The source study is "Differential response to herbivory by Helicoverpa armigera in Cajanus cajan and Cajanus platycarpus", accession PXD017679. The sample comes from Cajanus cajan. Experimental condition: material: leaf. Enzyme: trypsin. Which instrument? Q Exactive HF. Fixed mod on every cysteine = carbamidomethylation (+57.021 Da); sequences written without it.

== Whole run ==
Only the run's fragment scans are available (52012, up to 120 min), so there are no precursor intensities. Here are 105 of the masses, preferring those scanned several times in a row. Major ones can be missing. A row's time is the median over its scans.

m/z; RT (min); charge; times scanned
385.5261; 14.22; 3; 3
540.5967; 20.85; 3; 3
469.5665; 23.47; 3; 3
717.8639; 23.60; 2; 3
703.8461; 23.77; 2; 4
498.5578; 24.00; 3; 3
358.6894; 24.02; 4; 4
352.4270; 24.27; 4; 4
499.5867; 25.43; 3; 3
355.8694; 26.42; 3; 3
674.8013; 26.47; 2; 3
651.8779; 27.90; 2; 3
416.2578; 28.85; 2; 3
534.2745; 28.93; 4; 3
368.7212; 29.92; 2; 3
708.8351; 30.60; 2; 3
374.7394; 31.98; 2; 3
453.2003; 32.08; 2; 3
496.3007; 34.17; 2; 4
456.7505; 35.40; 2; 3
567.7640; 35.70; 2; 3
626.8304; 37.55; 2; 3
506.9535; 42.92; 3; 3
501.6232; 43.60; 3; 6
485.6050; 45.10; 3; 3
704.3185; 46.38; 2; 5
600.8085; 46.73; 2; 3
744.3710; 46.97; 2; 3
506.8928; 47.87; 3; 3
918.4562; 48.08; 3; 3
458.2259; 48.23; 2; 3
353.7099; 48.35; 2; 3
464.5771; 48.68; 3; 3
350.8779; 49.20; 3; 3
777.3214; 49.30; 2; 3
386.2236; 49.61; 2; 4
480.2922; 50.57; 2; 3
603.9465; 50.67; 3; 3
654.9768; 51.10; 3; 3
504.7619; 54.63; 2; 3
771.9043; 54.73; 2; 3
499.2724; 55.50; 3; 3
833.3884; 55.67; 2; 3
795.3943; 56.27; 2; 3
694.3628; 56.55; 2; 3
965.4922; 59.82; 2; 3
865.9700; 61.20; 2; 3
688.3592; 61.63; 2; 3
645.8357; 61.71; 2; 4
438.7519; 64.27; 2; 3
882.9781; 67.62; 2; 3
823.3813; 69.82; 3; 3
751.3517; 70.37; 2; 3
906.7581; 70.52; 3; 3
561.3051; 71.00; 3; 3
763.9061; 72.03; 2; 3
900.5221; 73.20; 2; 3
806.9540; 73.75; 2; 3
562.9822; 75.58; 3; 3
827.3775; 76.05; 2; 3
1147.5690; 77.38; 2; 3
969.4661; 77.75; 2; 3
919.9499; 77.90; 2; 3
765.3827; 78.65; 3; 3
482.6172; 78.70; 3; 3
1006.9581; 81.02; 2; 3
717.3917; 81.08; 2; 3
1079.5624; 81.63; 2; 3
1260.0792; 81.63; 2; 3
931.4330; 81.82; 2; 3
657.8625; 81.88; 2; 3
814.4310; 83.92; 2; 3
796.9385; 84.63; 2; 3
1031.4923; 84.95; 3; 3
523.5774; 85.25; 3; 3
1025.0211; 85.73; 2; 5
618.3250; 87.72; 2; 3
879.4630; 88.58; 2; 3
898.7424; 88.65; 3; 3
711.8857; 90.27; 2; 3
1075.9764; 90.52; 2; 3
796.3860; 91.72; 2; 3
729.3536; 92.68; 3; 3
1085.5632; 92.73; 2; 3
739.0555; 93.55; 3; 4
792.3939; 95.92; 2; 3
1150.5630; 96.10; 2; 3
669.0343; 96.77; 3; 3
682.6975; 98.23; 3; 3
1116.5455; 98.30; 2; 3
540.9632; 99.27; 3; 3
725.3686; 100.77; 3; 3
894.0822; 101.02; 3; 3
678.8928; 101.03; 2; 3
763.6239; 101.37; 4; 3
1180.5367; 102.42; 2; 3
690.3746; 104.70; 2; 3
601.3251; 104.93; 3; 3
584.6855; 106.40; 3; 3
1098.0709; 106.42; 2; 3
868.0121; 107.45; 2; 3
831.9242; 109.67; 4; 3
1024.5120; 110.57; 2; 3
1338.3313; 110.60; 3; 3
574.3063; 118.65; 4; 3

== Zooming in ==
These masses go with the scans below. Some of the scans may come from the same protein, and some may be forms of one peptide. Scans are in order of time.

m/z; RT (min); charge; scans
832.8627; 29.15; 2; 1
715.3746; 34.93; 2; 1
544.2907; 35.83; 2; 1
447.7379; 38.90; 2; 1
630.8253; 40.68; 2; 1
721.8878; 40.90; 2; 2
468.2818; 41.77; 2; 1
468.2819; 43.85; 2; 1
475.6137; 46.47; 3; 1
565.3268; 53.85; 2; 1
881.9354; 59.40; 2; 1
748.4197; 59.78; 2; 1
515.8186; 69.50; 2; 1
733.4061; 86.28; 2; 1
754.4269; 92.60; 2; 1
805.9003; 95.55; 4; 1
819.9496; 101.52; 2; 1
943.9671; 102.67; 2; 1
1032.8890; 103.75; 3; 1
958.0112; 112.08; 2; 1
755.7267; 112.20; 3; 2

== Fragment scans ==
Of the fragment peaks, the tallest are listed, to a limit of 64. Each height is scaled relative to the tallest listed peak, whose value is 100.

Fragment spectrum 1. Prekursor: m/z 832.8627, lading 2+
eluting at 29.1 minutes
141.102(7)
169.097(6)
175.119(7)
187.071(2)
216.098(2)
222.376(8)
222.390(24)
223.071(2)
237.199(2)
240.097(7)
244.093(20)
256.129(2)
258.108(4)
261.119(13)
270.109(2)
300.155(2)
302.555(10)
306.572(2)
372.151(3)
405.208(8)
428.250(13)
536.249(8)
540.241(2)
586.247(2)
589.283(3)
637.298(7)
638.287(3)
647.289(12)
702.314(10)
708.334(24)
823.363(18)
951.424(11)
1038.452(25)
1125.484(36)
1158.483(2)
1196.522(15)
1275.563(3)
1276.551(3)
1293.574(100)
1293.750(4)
Match: GGEQPASSQDATMTER
Confidence in the match: 99%
Peak assignments: y12 1293.57, y10 1125.48, y9 1038.45, y6 708.33, b3 244.09, y7 823.36, y11 1196.52, y12^2 647.29, y8 951.42, y13-H2O^2 702.31, y3 405.21, y4 536.25, internal-EQ-H2O 240.10, y1 175.12, internal-PA-CO 141.10, y5 637.30, internal-PA 169.10, internal-EQ 258.11, y12-H2O 1275.56, b4 372.15, y12-H2O^2 638.29, y12-NH3 1276.55, internal-PAS 256.13, b6 540.24, a3 216.10, internal-GE 187.07, internal-PASSQD 586.25

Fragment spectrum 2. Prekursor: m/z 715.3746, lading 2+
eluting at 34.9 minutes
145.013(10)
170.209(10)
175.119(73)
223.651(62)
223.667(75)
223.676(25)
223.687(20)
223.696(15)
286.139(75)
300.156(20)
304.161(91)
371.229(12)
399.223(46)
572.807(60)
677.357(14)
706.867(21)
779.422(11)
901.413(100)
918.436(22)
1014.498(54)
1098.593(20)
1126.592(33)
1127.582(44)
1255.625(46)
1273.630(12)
Match: VGELIGGSQREER
Confidence in the match: 99%
Peak assignments: y8-NH3 901.41, y2 304.16, b3 286.14, y1 175.12, y10^2 572.81, y9-NH3 1014.50, b12 1255.63, b4 399.22, y10-NH3 1127.58, b11 1126.59, y8 918.44, a11 1098.59, internal-GEL 300.16, a4 371.23

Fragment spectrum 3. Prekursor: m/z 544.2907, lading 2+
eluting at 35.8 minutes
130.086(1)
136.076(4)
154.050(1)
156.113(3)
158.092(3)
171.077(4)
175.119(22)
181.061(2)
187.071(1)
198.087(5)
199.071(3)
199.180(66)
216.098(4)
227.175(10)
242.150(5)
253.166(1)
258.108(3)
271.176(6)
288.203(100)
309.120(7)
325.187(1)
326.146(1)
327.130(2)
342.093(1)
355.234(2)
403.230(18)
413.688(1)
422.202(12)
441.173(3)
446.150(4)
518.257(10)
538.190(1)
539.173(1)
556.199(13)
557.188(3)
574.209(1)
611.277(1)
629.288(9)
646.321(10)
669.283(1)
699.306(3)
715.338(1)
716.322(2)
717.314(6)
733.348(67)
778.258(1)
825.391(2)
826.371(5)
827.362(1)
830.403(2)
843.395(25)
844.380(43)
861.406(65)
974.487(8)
Match: LIQSQDDIR
Confidence in the match: 99%
Peak assignments: y2 288.20, y6 733.35, a2 199.18, y7 861.41, y7-NH3 844.38, y7-H2O 843.40, y1 175.12, y3 403.23, y7-H2O^2 422.20, y4 518.26, y5 646.32, b2 227.18, y5-NH3 629.29, y8 974.49, y2-NH3 271.18, internal-IQ 242.15, internal-QS-H2O 198.09, internal-SQDD 446.15, internal-QS 216.10, y1-NH3 158.09, b3 355.23, y6-NH3 716.32, y6-H2O 715.34

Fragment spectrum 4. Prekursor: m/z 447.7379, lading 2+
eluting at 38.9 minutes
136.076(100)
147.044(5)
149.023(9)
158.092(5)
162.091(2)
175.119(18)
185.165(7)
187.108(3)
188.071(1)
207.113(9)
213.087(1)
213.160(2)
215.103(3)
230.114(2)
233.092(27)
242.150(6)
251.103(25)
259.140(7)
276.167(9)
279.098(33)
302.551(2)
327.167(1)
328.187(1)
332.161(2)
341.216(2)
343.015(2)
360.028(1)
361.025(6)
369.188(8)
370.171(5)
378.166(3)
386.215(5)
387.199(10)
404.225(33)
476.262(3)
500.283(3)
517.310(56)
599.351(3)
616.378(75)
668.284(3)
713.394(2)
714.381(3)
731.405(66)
Match: YDVIQTR
Confidence in the match: 99%
Peak assignments: imm(Y) 136.08, y5 616.38, y6 731.41, y4 517.31, b2 279.10, y3 404.23, a2 251.10, y1 175.12, y3-NH3 387.20, y2 276.17, internal-VI-CO 185.17, y2-NH3 259.14, internal-IQ 242.15, y1-NH3 158.09, y3-H2O 386.22, y5-NH3 599.35, y4-NH3 500.28, b3 378.17, y6-NH3 714.38, internal-DV 215.10, internal-DV-CO 187.11, y6-H2O 713.39, internal-VI 213.16, internal-QT 230.11, internal-VIQ 341.22, internal-DVI 328.19

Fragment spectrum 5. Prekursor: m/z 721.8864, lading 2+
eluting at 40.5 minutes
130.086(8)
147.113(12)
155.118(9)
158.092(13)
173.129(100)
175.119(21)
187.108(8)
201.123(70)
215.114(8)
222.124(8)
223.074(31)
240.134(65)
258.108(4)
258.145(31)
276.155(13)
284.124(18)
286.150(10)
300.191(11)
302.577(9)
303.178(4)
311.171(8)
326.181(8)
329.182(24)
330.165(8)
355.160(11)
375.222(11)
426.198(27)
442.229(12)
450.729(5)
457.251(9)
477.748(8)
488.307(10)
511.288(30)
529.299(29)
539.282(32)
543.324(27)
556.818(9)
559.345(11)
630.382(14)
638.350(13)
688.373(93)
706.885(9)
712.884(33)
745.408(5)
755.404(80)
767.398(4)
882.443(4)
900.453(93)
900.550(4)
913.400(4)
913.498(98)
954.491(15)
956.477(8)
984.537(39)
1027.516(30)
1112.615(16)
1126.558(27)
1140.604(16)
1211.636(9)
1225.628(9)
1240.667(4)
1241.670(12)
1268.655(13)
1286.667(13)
Match: SIVSRPDGGSALAGR
Confidence in the match: 99%
Peak assignments: a2 173.13, y10 900.45, y8 688.37, b7 755.40, b2 201.12, parent-H2O^2 712.88, b11 1027.52, y12-NH3 1126.56, b5 543.32, internal-GSAL 329.18, y1 175.12, b12 1140.60, y1-NH3 158.09, b14 1268.66, b3 300.19, y3-NH3 286.15, y13-NH3 1225.63, b13 1211.64, internal-VS 187.11, y2-NH3 215.11, b10 956.48, y10^2 450.73, a14 1240.67, y10-H2O 882.44, y3 303.18

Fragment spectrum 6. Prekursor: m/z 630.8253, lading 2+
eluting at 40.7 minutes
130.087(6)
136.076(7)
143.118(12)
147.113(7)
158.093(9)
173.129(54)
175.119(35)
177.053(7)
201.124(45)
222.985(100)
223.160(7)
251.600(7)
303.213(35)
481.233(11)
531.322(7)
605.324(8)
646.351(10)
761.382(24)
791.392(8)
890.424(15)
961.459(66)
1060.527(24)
Match: SIVAEDDLDKR
Confidence in the match: 99%
Peak assignments: y8 961.46, a2 173.13, b2 201.12, y1 175.12, y2 303.21, y6 761.38, y9 1060.53, y7 890.42, y8^2 481.23, y5 646.35, y1-NH3 158.09, y4 531.32

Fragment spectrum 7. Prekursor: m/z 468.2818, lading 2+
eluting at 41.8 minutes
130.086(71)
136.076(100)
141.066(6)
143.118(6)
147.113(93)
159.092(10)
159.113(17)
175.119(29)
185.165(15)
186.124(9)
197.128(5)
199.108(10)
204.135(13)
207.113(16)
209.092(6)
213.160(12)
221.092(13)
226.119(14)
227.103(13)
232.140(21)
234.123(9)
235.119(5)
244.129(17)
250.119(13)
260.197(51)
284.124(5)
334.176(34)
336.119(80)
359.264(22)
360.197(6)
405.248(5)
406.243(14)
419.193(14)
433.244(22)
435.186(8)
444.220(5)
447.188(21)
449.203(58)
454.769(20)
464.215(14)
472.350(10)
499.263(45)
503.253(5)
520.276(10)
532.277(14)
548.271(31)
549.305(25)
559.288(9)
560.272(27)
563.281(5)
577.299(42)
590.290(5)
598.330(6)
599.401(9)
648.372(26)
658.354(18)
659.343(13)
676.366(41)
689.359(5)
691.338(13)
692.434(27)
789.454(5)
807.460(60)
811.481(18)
Match: YGKDIVLK
Confidence in the match: 95%
Peak assignments: imm(Y) 136.08, y1 147.11, y1-NH3 130.09, y2 260.20, b5 577.30, b6 676.37, b5-NH3 560.27, a6 648.37, a5 549.31, y3 359.26, b4-NH3 447.19, b6-H2O 658.35, internal-KD 244.13, internal-IV-CO 185.17, b4 464.22, b6-NH3 659.34, b2 221.09, internal-IV 213.16, y4 472.35, internal-GK 186.12, b5-H2O 559.29, b7 789.45

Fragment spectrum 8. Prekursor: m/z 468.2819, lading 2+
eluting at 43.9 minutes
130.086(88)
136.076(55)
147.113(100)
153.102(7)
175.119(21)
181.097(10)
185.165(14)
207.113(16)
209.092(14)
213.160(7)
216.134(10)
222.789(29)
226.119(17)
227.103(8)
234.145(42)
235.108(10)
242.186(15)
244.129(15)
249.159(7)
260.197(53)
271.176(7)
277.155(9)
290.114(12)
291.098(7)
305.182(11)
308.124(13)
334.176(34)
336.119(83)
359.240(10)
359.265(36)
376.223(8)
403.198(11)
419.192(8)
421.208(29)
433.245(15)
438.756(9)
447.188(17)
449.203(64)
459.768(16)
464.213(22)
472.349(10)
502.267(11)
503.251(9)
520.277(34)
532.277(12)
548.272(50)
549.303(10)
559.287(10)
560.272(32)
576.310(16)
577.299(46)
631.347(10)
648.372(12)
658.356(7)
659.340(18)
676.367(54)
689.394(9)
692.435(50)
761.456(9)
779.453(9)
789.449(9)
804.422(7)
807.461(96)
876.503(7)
Same precursor as scan 7, but 2 min later. Recurring here: scan 7's b4, b5, b6, b7, y1, y2, y3 and y4.
Match: YGKDIVLK
Confidence in the match: 95%
Peak assignments: y1 147.11, y1-NH3 130.09, imm(Y) 136.08, b6 676.37, y2 260.20, b5 577.30, y3 359.27, b5-NH3 560.27, b4 464.21, b6-NH3 659.34, b4-NH3 447.19, parent-NH3^2 459.77, y2-H2O 242.19, a6 648.37, b5-H2O 559.29, a5 549.30, y4 472.35, b7 789.45, a7 761.46, b6-H2O 658.36

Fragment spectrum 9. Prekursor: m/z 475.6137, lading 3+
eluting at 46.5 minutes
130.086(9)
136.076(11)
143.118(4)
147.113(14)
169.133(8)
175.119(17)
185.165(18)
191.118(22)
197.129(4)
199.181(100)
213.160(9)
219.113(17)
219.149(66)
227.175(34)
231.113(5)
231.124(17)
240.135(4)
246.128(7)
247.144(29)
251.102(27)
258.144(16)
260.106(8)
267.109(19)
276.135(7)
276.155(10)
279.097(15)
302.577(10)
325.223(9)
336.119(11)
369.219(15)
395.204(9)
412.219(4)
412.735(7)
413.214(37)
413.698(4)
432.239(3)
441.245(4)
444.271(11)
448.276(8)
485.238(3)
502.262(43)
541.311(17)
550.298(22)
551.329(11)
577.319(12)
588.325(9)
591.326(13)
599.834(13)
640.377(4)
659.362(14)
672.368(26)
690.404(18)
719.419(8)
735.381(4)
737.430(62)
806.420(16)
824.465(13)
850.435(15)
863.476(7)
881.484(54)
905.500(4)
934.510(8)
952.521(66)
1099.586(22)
Match: IIVFAGSPVKHEK
Confidence in the match: 99%
Peak assignments: a2 199.18, y9 952.52, internal-VF-CO 219.15, y6 737.43, y8 881.48, y3 413.21, b2 227.18, internal-VF 247.14, y10 1099.59, y10^2 550.30, internal-FA-CO 191.12, internal-HE 267.11, internal-IV-CO 185.17, internal-FA 219.11, y4 541.31, y2-H2O 258.14, y6^2 369.22, y1 147.11, y11^2 599.83, internal-PVKHE 591.33, y7 824.47, y2 276.16, y3-H2O 395.20, internal-PVK 325.22, y1-NH3 130.09, internal-IV 213.16, y9-H2O 934.51, y6-H2O 719.42, internal-PV-CO 169.13, y8-H2O 863.48, y7^2 412.74, internal-FAG 276.14, internal-PV 197.13, y5 640.38, y8^2 441.25, y8-H2O^2 432.24

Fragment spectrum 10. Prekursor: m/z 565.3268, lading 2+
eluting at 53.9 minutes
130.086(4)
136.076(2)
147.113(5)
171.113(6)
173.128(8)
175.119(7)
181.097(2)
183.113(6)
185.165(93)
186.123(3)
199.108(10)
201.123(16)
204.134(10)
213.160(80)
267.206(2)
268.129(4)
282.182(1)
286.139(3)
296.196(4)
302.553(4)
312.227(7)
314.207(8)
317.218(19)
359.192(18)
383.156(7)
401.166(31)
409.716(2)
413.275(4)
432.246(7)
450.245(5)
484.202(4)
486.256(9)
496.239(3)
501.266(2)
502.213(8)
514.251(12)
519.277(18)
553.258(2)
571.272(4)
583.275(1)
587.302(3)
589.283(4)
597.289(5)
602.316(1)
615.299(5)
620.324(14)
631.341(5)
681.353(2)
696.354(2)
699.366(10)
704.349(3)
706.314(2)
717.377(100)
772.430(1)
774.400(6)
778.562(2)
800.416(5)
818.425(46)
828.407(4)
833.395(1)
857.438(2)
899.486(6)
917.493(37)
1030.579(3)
Match: VLVTPTSDLGK
Confidence in the match: 99%
Peak assignments: y7 717.38, a2 185.17, b2 213.16, y8 818.43, y9 917.49, internal-PTSD 401.17, y3 317.22, y7^2 359.19, y5 519.28, internal-VT 201.12, y6 620.32, internal-PTSDL 514.25, internal-TP 199.11, y7-H2O 699.37, y2 204.13, internal-VT-CO 173.13, internal-LVT 314.21, b3 312.23, y4 432.25, y9-H2O 899.49, internal-LG 171.11, internal-VT-H2O 183.11, y1 147.11, y8-H2O 800.42, y9-H2O^2 450.25, internal-PTS-H2O 268.13, internal-LVT-H2O 296.20, internal-PTSDLG 571.27, b4 413.28, y1-NH3 130.09, y10 1030.58, y2-H2O 186.12, internal-PTS 286.14, y5-H2O 501.27, internal-TP-H2O 181.10, y8^2 409.72, y6-H2O 602.32

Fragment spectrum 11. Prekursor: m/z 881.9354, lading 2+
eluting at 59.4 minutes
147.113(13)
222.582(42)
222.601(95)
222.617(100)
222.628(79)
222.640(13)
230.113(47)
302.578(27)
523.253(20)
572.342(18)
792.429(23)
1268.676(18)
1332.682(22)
Match: TQSNPENTVGVLTM[+15.9949]AGK
Confidence in the match: 90%
Peak assignments: b2 230.11, y8 792.43, y13 1332.68, y5 523.25, y6-CH4SO 572.34, y13-CH4SO 1268.68, y1 147.11

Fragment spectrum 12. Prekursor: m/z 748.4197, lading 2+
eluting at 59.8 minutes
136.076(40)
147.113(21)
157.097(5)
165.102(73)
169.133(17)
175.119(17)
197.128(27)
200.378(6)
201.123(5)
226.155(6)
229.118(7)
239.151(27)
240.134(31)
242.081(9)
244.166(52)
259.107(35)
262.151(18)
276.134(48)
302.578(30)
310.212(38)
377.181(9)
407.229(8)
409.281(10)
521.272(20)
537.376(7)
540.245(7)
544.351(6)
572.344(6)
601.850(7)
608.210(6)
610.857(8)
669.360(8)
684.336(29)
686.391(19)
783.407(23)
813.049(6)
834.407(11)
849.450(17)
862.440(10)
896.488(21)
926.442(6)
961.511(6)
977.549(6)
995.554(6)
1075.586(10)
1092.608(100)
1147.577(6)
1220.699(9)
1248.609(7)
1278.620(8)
Match: FQKPVIVYNYPK
Confidence in the match: 99%
Peak assignments: y9 1092.61, y2 244.17, b2 276.13, imm(Y) 136.08, internal-PVI 310.21, b2-NH3 259.11, y5 684.34, internal-PV 197.13, y6 783.41, y7 896.49, y1 147.11, y4 521.27, internal-PVIVYN 686.39, internal-PV-CO 169.13, y9-NH3 1075.59, internal-PVIV 409.28, y10 1220.70, internal-VYN 377.18, y10^2 610.86, y3 407.23, internal-VYNY 540.25, y8 995.55, y2-H2O 226.16, internal-PVIVY 572.34

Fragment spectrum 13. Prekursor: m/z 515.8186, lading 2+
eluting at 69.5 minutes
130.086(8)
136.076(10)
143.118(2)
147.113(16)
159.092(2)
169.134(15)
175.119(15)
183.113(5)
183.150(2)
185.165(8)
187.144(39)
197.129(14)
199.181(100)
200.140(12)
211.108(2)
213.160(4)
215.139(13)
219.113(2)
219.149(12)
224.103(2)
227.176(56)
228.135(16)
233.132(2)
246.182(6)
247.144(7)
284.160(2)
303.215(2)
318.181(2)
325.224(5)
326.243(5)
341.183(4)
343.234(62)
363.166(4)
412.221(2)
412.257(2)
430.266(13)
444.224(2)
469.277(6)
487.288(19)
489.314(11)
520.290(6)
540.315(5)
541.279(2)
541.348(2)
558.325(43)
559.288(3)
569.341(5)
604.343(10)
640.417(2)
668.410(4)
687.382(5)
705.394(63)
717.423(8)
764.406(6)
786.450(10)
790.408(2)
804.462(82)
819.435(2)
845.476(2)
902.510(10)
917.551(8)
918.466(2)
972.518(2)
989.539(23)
Compared with scan 9, this peptide measures about 394.20 Da lighter. The peaks in common include that scan's b2 and y1. Shifted by that mass: that scan's y5 to 246.18 (y2 here), y6 to 343.23 (y3 here), y7 to 430.27 (y4 here), y8 to 487.29 (y5 here), y9 to 558.33 (y6 here).
Match: IIVFAGSPVK
Confidence in the match: 99%
Peak assignments: a2 199.18, y8 804.46, y7 705.39, y3 343.23, b2 227.18, y6 558.33, y5 487.29, y1 147.11, internal-PV-CO 169.13, internal-PV 197.13, y4 430.27, internal-VF-CO 219.15, y8-H2O 786.45, y9 917.55, y1-NH3 130.09, internal-IV-CO 185.17, internal-VF 247.14, y2 246.18, y5-H2O 469.28, y7-H2O 687.38, y6-H2O 540.32, y3-H2O 325.22, b3 326.24, internal-FAGS 363.17, internal-GSPV 341.18, internal-IV 213.16, internal-FA 219.11, internal-SPV 284.16, y4-H2O 412.26, internal-VFA 318.18

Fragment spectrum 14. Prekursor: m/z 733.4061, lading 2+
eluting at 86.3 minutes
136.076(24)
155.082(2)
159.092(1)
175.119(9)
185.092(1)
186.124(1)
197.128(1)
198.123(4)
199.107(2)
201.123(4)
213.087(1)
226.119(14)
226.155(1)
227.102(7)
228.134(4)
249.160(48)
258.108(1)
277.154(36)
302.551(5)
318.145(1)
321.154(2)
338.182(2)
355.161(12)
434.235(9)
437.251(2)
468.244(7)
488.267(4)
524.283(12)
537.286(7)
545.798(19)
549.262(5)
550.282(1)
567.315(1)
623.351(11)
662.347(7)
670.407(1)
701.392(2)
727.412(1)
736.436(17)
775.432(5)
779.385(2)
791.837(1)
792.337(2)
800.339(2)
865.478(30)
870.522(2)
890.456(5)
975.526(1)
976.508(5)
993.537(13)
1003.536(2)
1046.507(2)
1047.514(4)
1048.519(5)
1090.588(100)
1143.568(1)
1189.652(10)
Match: LYVPQELVSVYR
Confidence in the match: 99%
Peak assignments: y9 1090.59, a2 249.16, b2 277.15, y7 865.48, imm(Y) 136.08, y9^2 545.80, y6 736.44, internal-PQ 226.12, y8 993.54, y4 524.28, internal-PQE 355.16, y5 623.35, y10 1189.65, y1 175.12, internal-PQEL 468.24, y9-NH3^2 537.29, y8-NH3 976.51, y8-H2O^2 488.27, internal-PQ-CO 198.12, y2 338.18, y3 437.25, y2-NH3 321.15, y8-H2O 975.53, internal-QE 258.11, internal-VP 197.13, internal-PQELV 567.32

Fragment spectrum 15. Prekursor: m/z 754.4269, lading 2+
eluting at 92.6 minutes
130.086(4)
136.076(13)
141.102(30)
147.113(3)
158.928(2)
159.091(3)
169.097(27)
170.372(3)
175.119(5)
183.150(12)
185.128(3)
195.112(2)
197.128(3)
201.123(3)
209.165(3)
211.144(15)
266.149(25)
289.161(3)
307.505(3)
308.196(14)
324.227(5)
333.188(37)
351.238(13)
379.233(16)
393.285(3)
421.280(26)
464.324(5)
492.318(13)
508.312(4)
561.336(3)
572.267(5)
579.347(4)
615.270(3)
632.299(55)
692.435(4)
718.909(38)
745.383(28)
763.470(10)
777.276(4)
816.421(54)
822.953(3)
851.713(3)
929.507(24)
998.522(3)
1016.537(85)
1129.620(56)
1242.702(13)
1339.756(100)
Match: APPILSLALPSDTGR
Confidence in the match: 99%
Peak assignments: y13 1339.76, y10 1016.54, y11 1129.62, y6 632.30, y8 816.42, y14^2 718.91, y3 333.19, a2 141.10, y7 745.38, b2 169.10, internal-PPIL 421.28, b3 266.15, y9 929.51, b4 379.23, internal-PI 211.14, internal-PPI 308.20, a4 351.24, b5 492.32, y12 1242.70, internal-PI-CO 183.15, b8 763.47, y1 175.12, a5 464.32, internal-PIL 324.23, b6 579.35, b7 692.44, internal-PPILS 508.31, internal-LS 201.12, y6-NH3 615.27, y10-H2O 998.52, internal-LA 185.13, b6-H2O 561.34, internal-PP 195.11

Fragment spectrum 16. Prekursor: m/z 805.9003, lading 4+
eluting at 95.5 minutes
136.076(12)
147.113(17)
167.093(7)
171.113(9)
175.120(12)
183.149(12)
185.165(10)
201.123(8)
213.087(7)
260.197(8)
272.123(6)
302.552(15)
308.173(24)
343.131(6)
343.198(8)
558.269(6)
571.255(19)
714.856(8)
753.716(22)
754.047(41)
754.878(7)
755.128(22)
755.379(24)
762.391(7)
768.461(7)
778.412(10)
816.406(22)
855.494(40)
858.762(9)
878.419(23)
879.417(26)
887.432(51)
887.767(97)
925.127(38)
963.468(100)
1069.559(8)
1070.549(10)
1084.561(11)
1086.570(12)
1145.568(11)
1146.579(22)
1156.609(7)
Match: no reliable match

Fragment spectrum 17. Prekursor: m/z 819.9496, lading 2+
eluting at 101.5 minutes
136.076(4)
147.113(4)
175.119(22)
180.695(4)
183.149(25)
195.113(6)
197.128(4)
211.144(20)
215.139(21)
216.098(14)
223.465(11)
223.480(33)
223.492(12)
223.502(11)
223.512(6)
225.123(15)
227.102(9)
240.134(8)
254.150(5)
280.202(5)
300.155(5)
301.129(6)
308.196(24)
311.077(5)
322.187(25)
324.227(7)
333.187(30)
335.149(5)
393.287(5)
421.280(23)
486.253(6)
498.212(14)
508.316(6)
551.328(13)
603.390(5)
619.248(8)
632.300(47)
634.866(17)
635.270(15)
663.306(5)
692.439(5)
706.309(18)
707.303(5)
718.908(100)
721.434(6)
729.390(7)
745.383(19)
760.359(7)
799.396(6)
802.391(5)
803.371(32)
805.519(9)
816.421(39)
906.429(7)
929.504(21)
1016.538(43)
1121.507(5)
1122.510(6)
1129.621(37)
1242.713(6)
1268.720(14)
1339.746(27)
Compared with scan 15, the neutral mass is about 131.05 Da heavier. Shared peaks include that scan's y7, y8, y9, y10, y11, y12, y13 and y14^2.
Match: MAPPILSLALPSDTGR
Confidence in the match: 99%
Peak assignments: y14^2 718.91, y6 632.30, y10 1016.54, y8 816.42, y11 1129.62, y3 333.19, y13 1339.75, internal-PI-CO 183.15, internal-PPI 308.20, internal-PPIL 421.28, y1 175.12, y9 929.50, internal-PI 211.14, y7 745.38, internal-PIL 324.23, internal-PPILS 508.32, internal-PP 195.11, y8-NH3 799.40, y12 1242.71

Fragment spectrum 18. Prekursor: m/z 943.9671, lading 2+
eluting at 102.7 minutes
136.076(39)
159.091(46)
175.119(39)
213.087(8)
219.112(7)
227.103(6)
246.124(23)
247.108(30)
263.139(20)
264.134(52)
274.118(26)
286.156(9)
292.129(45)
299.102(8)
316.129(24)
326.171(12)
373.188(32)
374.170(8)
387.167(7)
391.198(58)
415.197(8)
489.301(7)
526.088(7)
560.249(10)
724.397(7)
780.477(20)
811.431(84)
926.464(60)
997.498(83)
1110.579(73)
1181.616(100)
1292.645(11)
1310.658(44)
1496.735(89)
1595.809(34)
Match: not identified

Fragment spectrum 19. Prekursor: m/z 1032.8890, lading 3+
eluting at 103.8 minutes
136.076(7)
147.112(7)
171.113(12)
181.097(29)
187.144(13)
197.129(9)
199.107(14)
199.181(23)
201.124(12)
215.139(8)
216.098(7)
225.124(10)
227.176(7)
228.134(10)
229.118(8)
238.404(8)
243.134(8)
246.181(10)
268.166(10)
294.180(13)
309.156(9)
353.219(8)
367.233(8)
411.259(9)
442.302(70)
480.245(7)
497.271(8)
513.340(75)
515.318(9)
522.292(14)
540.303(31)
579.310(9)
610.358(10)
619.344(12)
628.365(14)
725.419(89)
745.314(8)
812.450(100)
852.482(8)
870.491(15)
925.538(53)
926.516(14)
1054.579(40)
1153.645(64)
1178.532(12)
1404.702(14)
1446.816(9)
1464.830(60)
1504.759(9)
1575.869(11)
Match: none found

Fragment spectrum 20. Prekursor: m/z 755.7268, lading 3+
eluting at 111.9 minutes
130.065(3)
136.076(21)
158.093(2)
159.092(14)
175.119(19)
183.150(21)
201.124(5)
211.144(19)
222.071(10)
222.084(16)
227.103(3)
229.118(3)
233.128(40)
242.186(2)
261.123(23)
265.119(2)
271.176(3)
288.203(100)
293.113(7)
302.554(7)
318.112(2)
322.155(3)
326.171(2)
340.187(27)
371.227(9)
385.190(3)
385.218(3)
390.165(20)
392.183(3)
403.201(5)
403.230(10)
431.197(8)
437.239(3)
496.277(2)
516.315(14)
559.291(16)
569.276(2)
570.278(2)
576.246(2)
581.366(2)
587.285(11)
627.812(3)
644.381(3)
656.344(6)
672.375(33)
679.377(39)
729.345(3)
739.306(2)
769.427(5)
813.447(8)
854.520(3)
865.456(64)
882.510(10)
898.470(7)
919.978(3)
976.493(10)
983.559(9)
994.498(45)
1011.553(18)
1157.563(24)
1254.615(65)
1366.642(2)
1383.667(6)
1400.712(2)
Match: IKEMGLPLEPYEWYLDLR
Confidence in the match: 99%
Peak assignments: y2 288.20, y9 1254.62, y6 865.46, y7 994.50, internal-PY-CO 233.13, y5 679.38, b6 672.38, internal-PLE 340.19, y8 1157.56, internal-PY 261.12, imm(Y) 136.08, internal-LP-CO 183.15, internal-EPY 390.17, internal-LP 211.14, y1 175.12, b9 1011.55, b5 559.29, y4 516.32, imm(W) 159.09, y3 403.23, b8 882.51, y7-H2O 976.49, a9 983.56, b3 371.23, internal-EMGL 431.20, internal-YE 293.11, y10 1383.67, internal-LD-CO 201.12, b7 769.43, b7^2 385.22, a8 854.52, internal-PLEP 437.24, internal-EP 227.10, a6 644.38, internal-LD 229.12, internal-PLEPYE 729.35, y9^2 627.81, internal-YLD 392.18, y2-NH3 271.18, y10-NH3 1366.64, b2 242.19, y1-NH3 158.09, internal-PYEW 576.25, internal-PYEWY 739.31, b12 1400.71, internal-YE-CO 265.12, y8-H2O^2 570.28, internal-EMG 318.11

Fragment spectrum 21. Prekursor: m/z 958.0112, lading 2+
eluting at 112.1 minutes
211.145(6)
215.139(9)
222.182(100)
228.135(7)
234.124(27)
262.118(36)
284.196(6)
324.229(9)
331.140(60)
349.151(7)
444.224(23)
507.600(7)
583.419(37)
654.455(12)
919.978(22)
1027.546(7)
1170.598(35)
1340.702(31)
Match: NFSLLGIGDGGDDAPLLLK
Confidence in the match: 90%
Peak assignments: b3-H2O 331.14, y5 583.42, b2 262.12, y12 1170.60, y14 1340.70, a2 234.12, b4-H2O 444.22, y6 654.46, internal-PLL 324.23, internal-GIG 228.14, b3 349.15, internal-LLG 284.20, internal-PL 211.15

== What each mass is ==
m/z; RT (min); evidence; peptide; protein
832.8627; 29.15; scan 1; GGEQPASSQDATMTER; 26S proteasome non-ATPase regulatory subunit 4 homolog (A0A151THS2)
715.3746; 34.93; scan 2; VGELIGGSQREER; asparagine--tRNA ligase (A0A151TKC6)
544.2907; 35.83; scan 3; LIQSQDDIR; pyridoxal kinase (A0A151U9D1)
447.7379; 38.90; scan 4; YDVIQTR; asparagine--tRNA ligase (A0A151TKC6)
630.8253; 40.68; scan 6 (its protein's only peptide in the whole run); SIVAEDDLDKR; D-aminoacyl-tRNA deacylase (A0A151TWK9) (rests on one peptide)
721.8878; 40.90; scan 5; SIVSRPDGGSALAGR; asparagine--tRNA ligase (A0A151TKC6)
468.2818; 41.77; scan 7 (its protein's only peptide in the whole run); YGKDIVLK; Protein argonaute 2 (A0A151RF72) (rests on one peptide)
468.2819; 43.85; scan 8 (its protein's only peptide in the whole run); YGKDIVLK; Protein argonaute 2 (A0A151RF72) (rests on one peptide)
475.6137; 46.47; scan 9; IIVFAGSPVKHEK; 26S proteasome non-ATPase regulatory subunit 4 homolog (A0A151THS2)
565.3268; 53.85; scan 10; VLVTPTSDLGK; 26S proteasome non-ATPase regulatory subunit 4 homolog (A0A151THS2)
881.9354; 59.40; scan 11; TQSNPENTVGVLTM[+15.9949]AGK; 26S proteasome non-ATPase regulatory subunit 4 homolog (A0A151THS2)
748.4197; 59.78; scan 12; FQKPVIVYNYPK; asparagine--tRNA ligase (A0A151TKC6)
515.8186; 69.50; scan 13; IIVFAGSPVK; 26S proteasome non-ATPase regulatory subunit 4 homolog (A0A151THS2)
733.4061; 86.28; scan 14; LYVPQELVSVYR; pyridoxal kinase (A0A151U9D1)
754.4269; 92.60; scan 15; APPILSLALPSDTGR; pyridoxal kinase (A0A151U9D1)
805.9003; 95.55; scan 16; unknown; -
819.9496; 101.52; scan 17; MAPPILSLALPSDTGR; pyridoxal kinase (A0A151U9D1)
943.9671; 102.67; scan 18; unknown; -
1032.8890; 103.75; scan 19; unknown; -
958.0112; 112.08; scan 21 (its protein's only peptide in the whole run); NFSLLGIGDGGDDAPLLLK; Uncharacterized protein At5g49945 family (A0A151T817) (rests on one peptide)
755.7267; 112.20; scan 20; IKEMGLPLEPYEWYLDLR; asparagine--tRNA ligase (A0A151TKC6)

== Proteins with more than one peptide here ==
- Scans 1, 9, 10, 11 and 13: 5 peptides of 26S proteasome non-ATPase regulatory subunit 4 homolog (KK1_012897, A0A151THS2). These scans cover residues 41-57, 61-71, 110-122 and 259-274 of its 405 residues.
- Scans 2, 4, 5, 12 and 20: 5 peptides of asparagine--tRNA ligase (KK1_023854, A0A151TKC6). These scans cover residues 33-47, 395-406 and 432-469 of its 511 residues.
- Scans 3, 14, 15 and 17: 4 peptides of pyridoxal kinase (KK1_020125, A0A151U9D1). These scans cover residues 33-48, 167-178 and 323-331 of its 343 residues.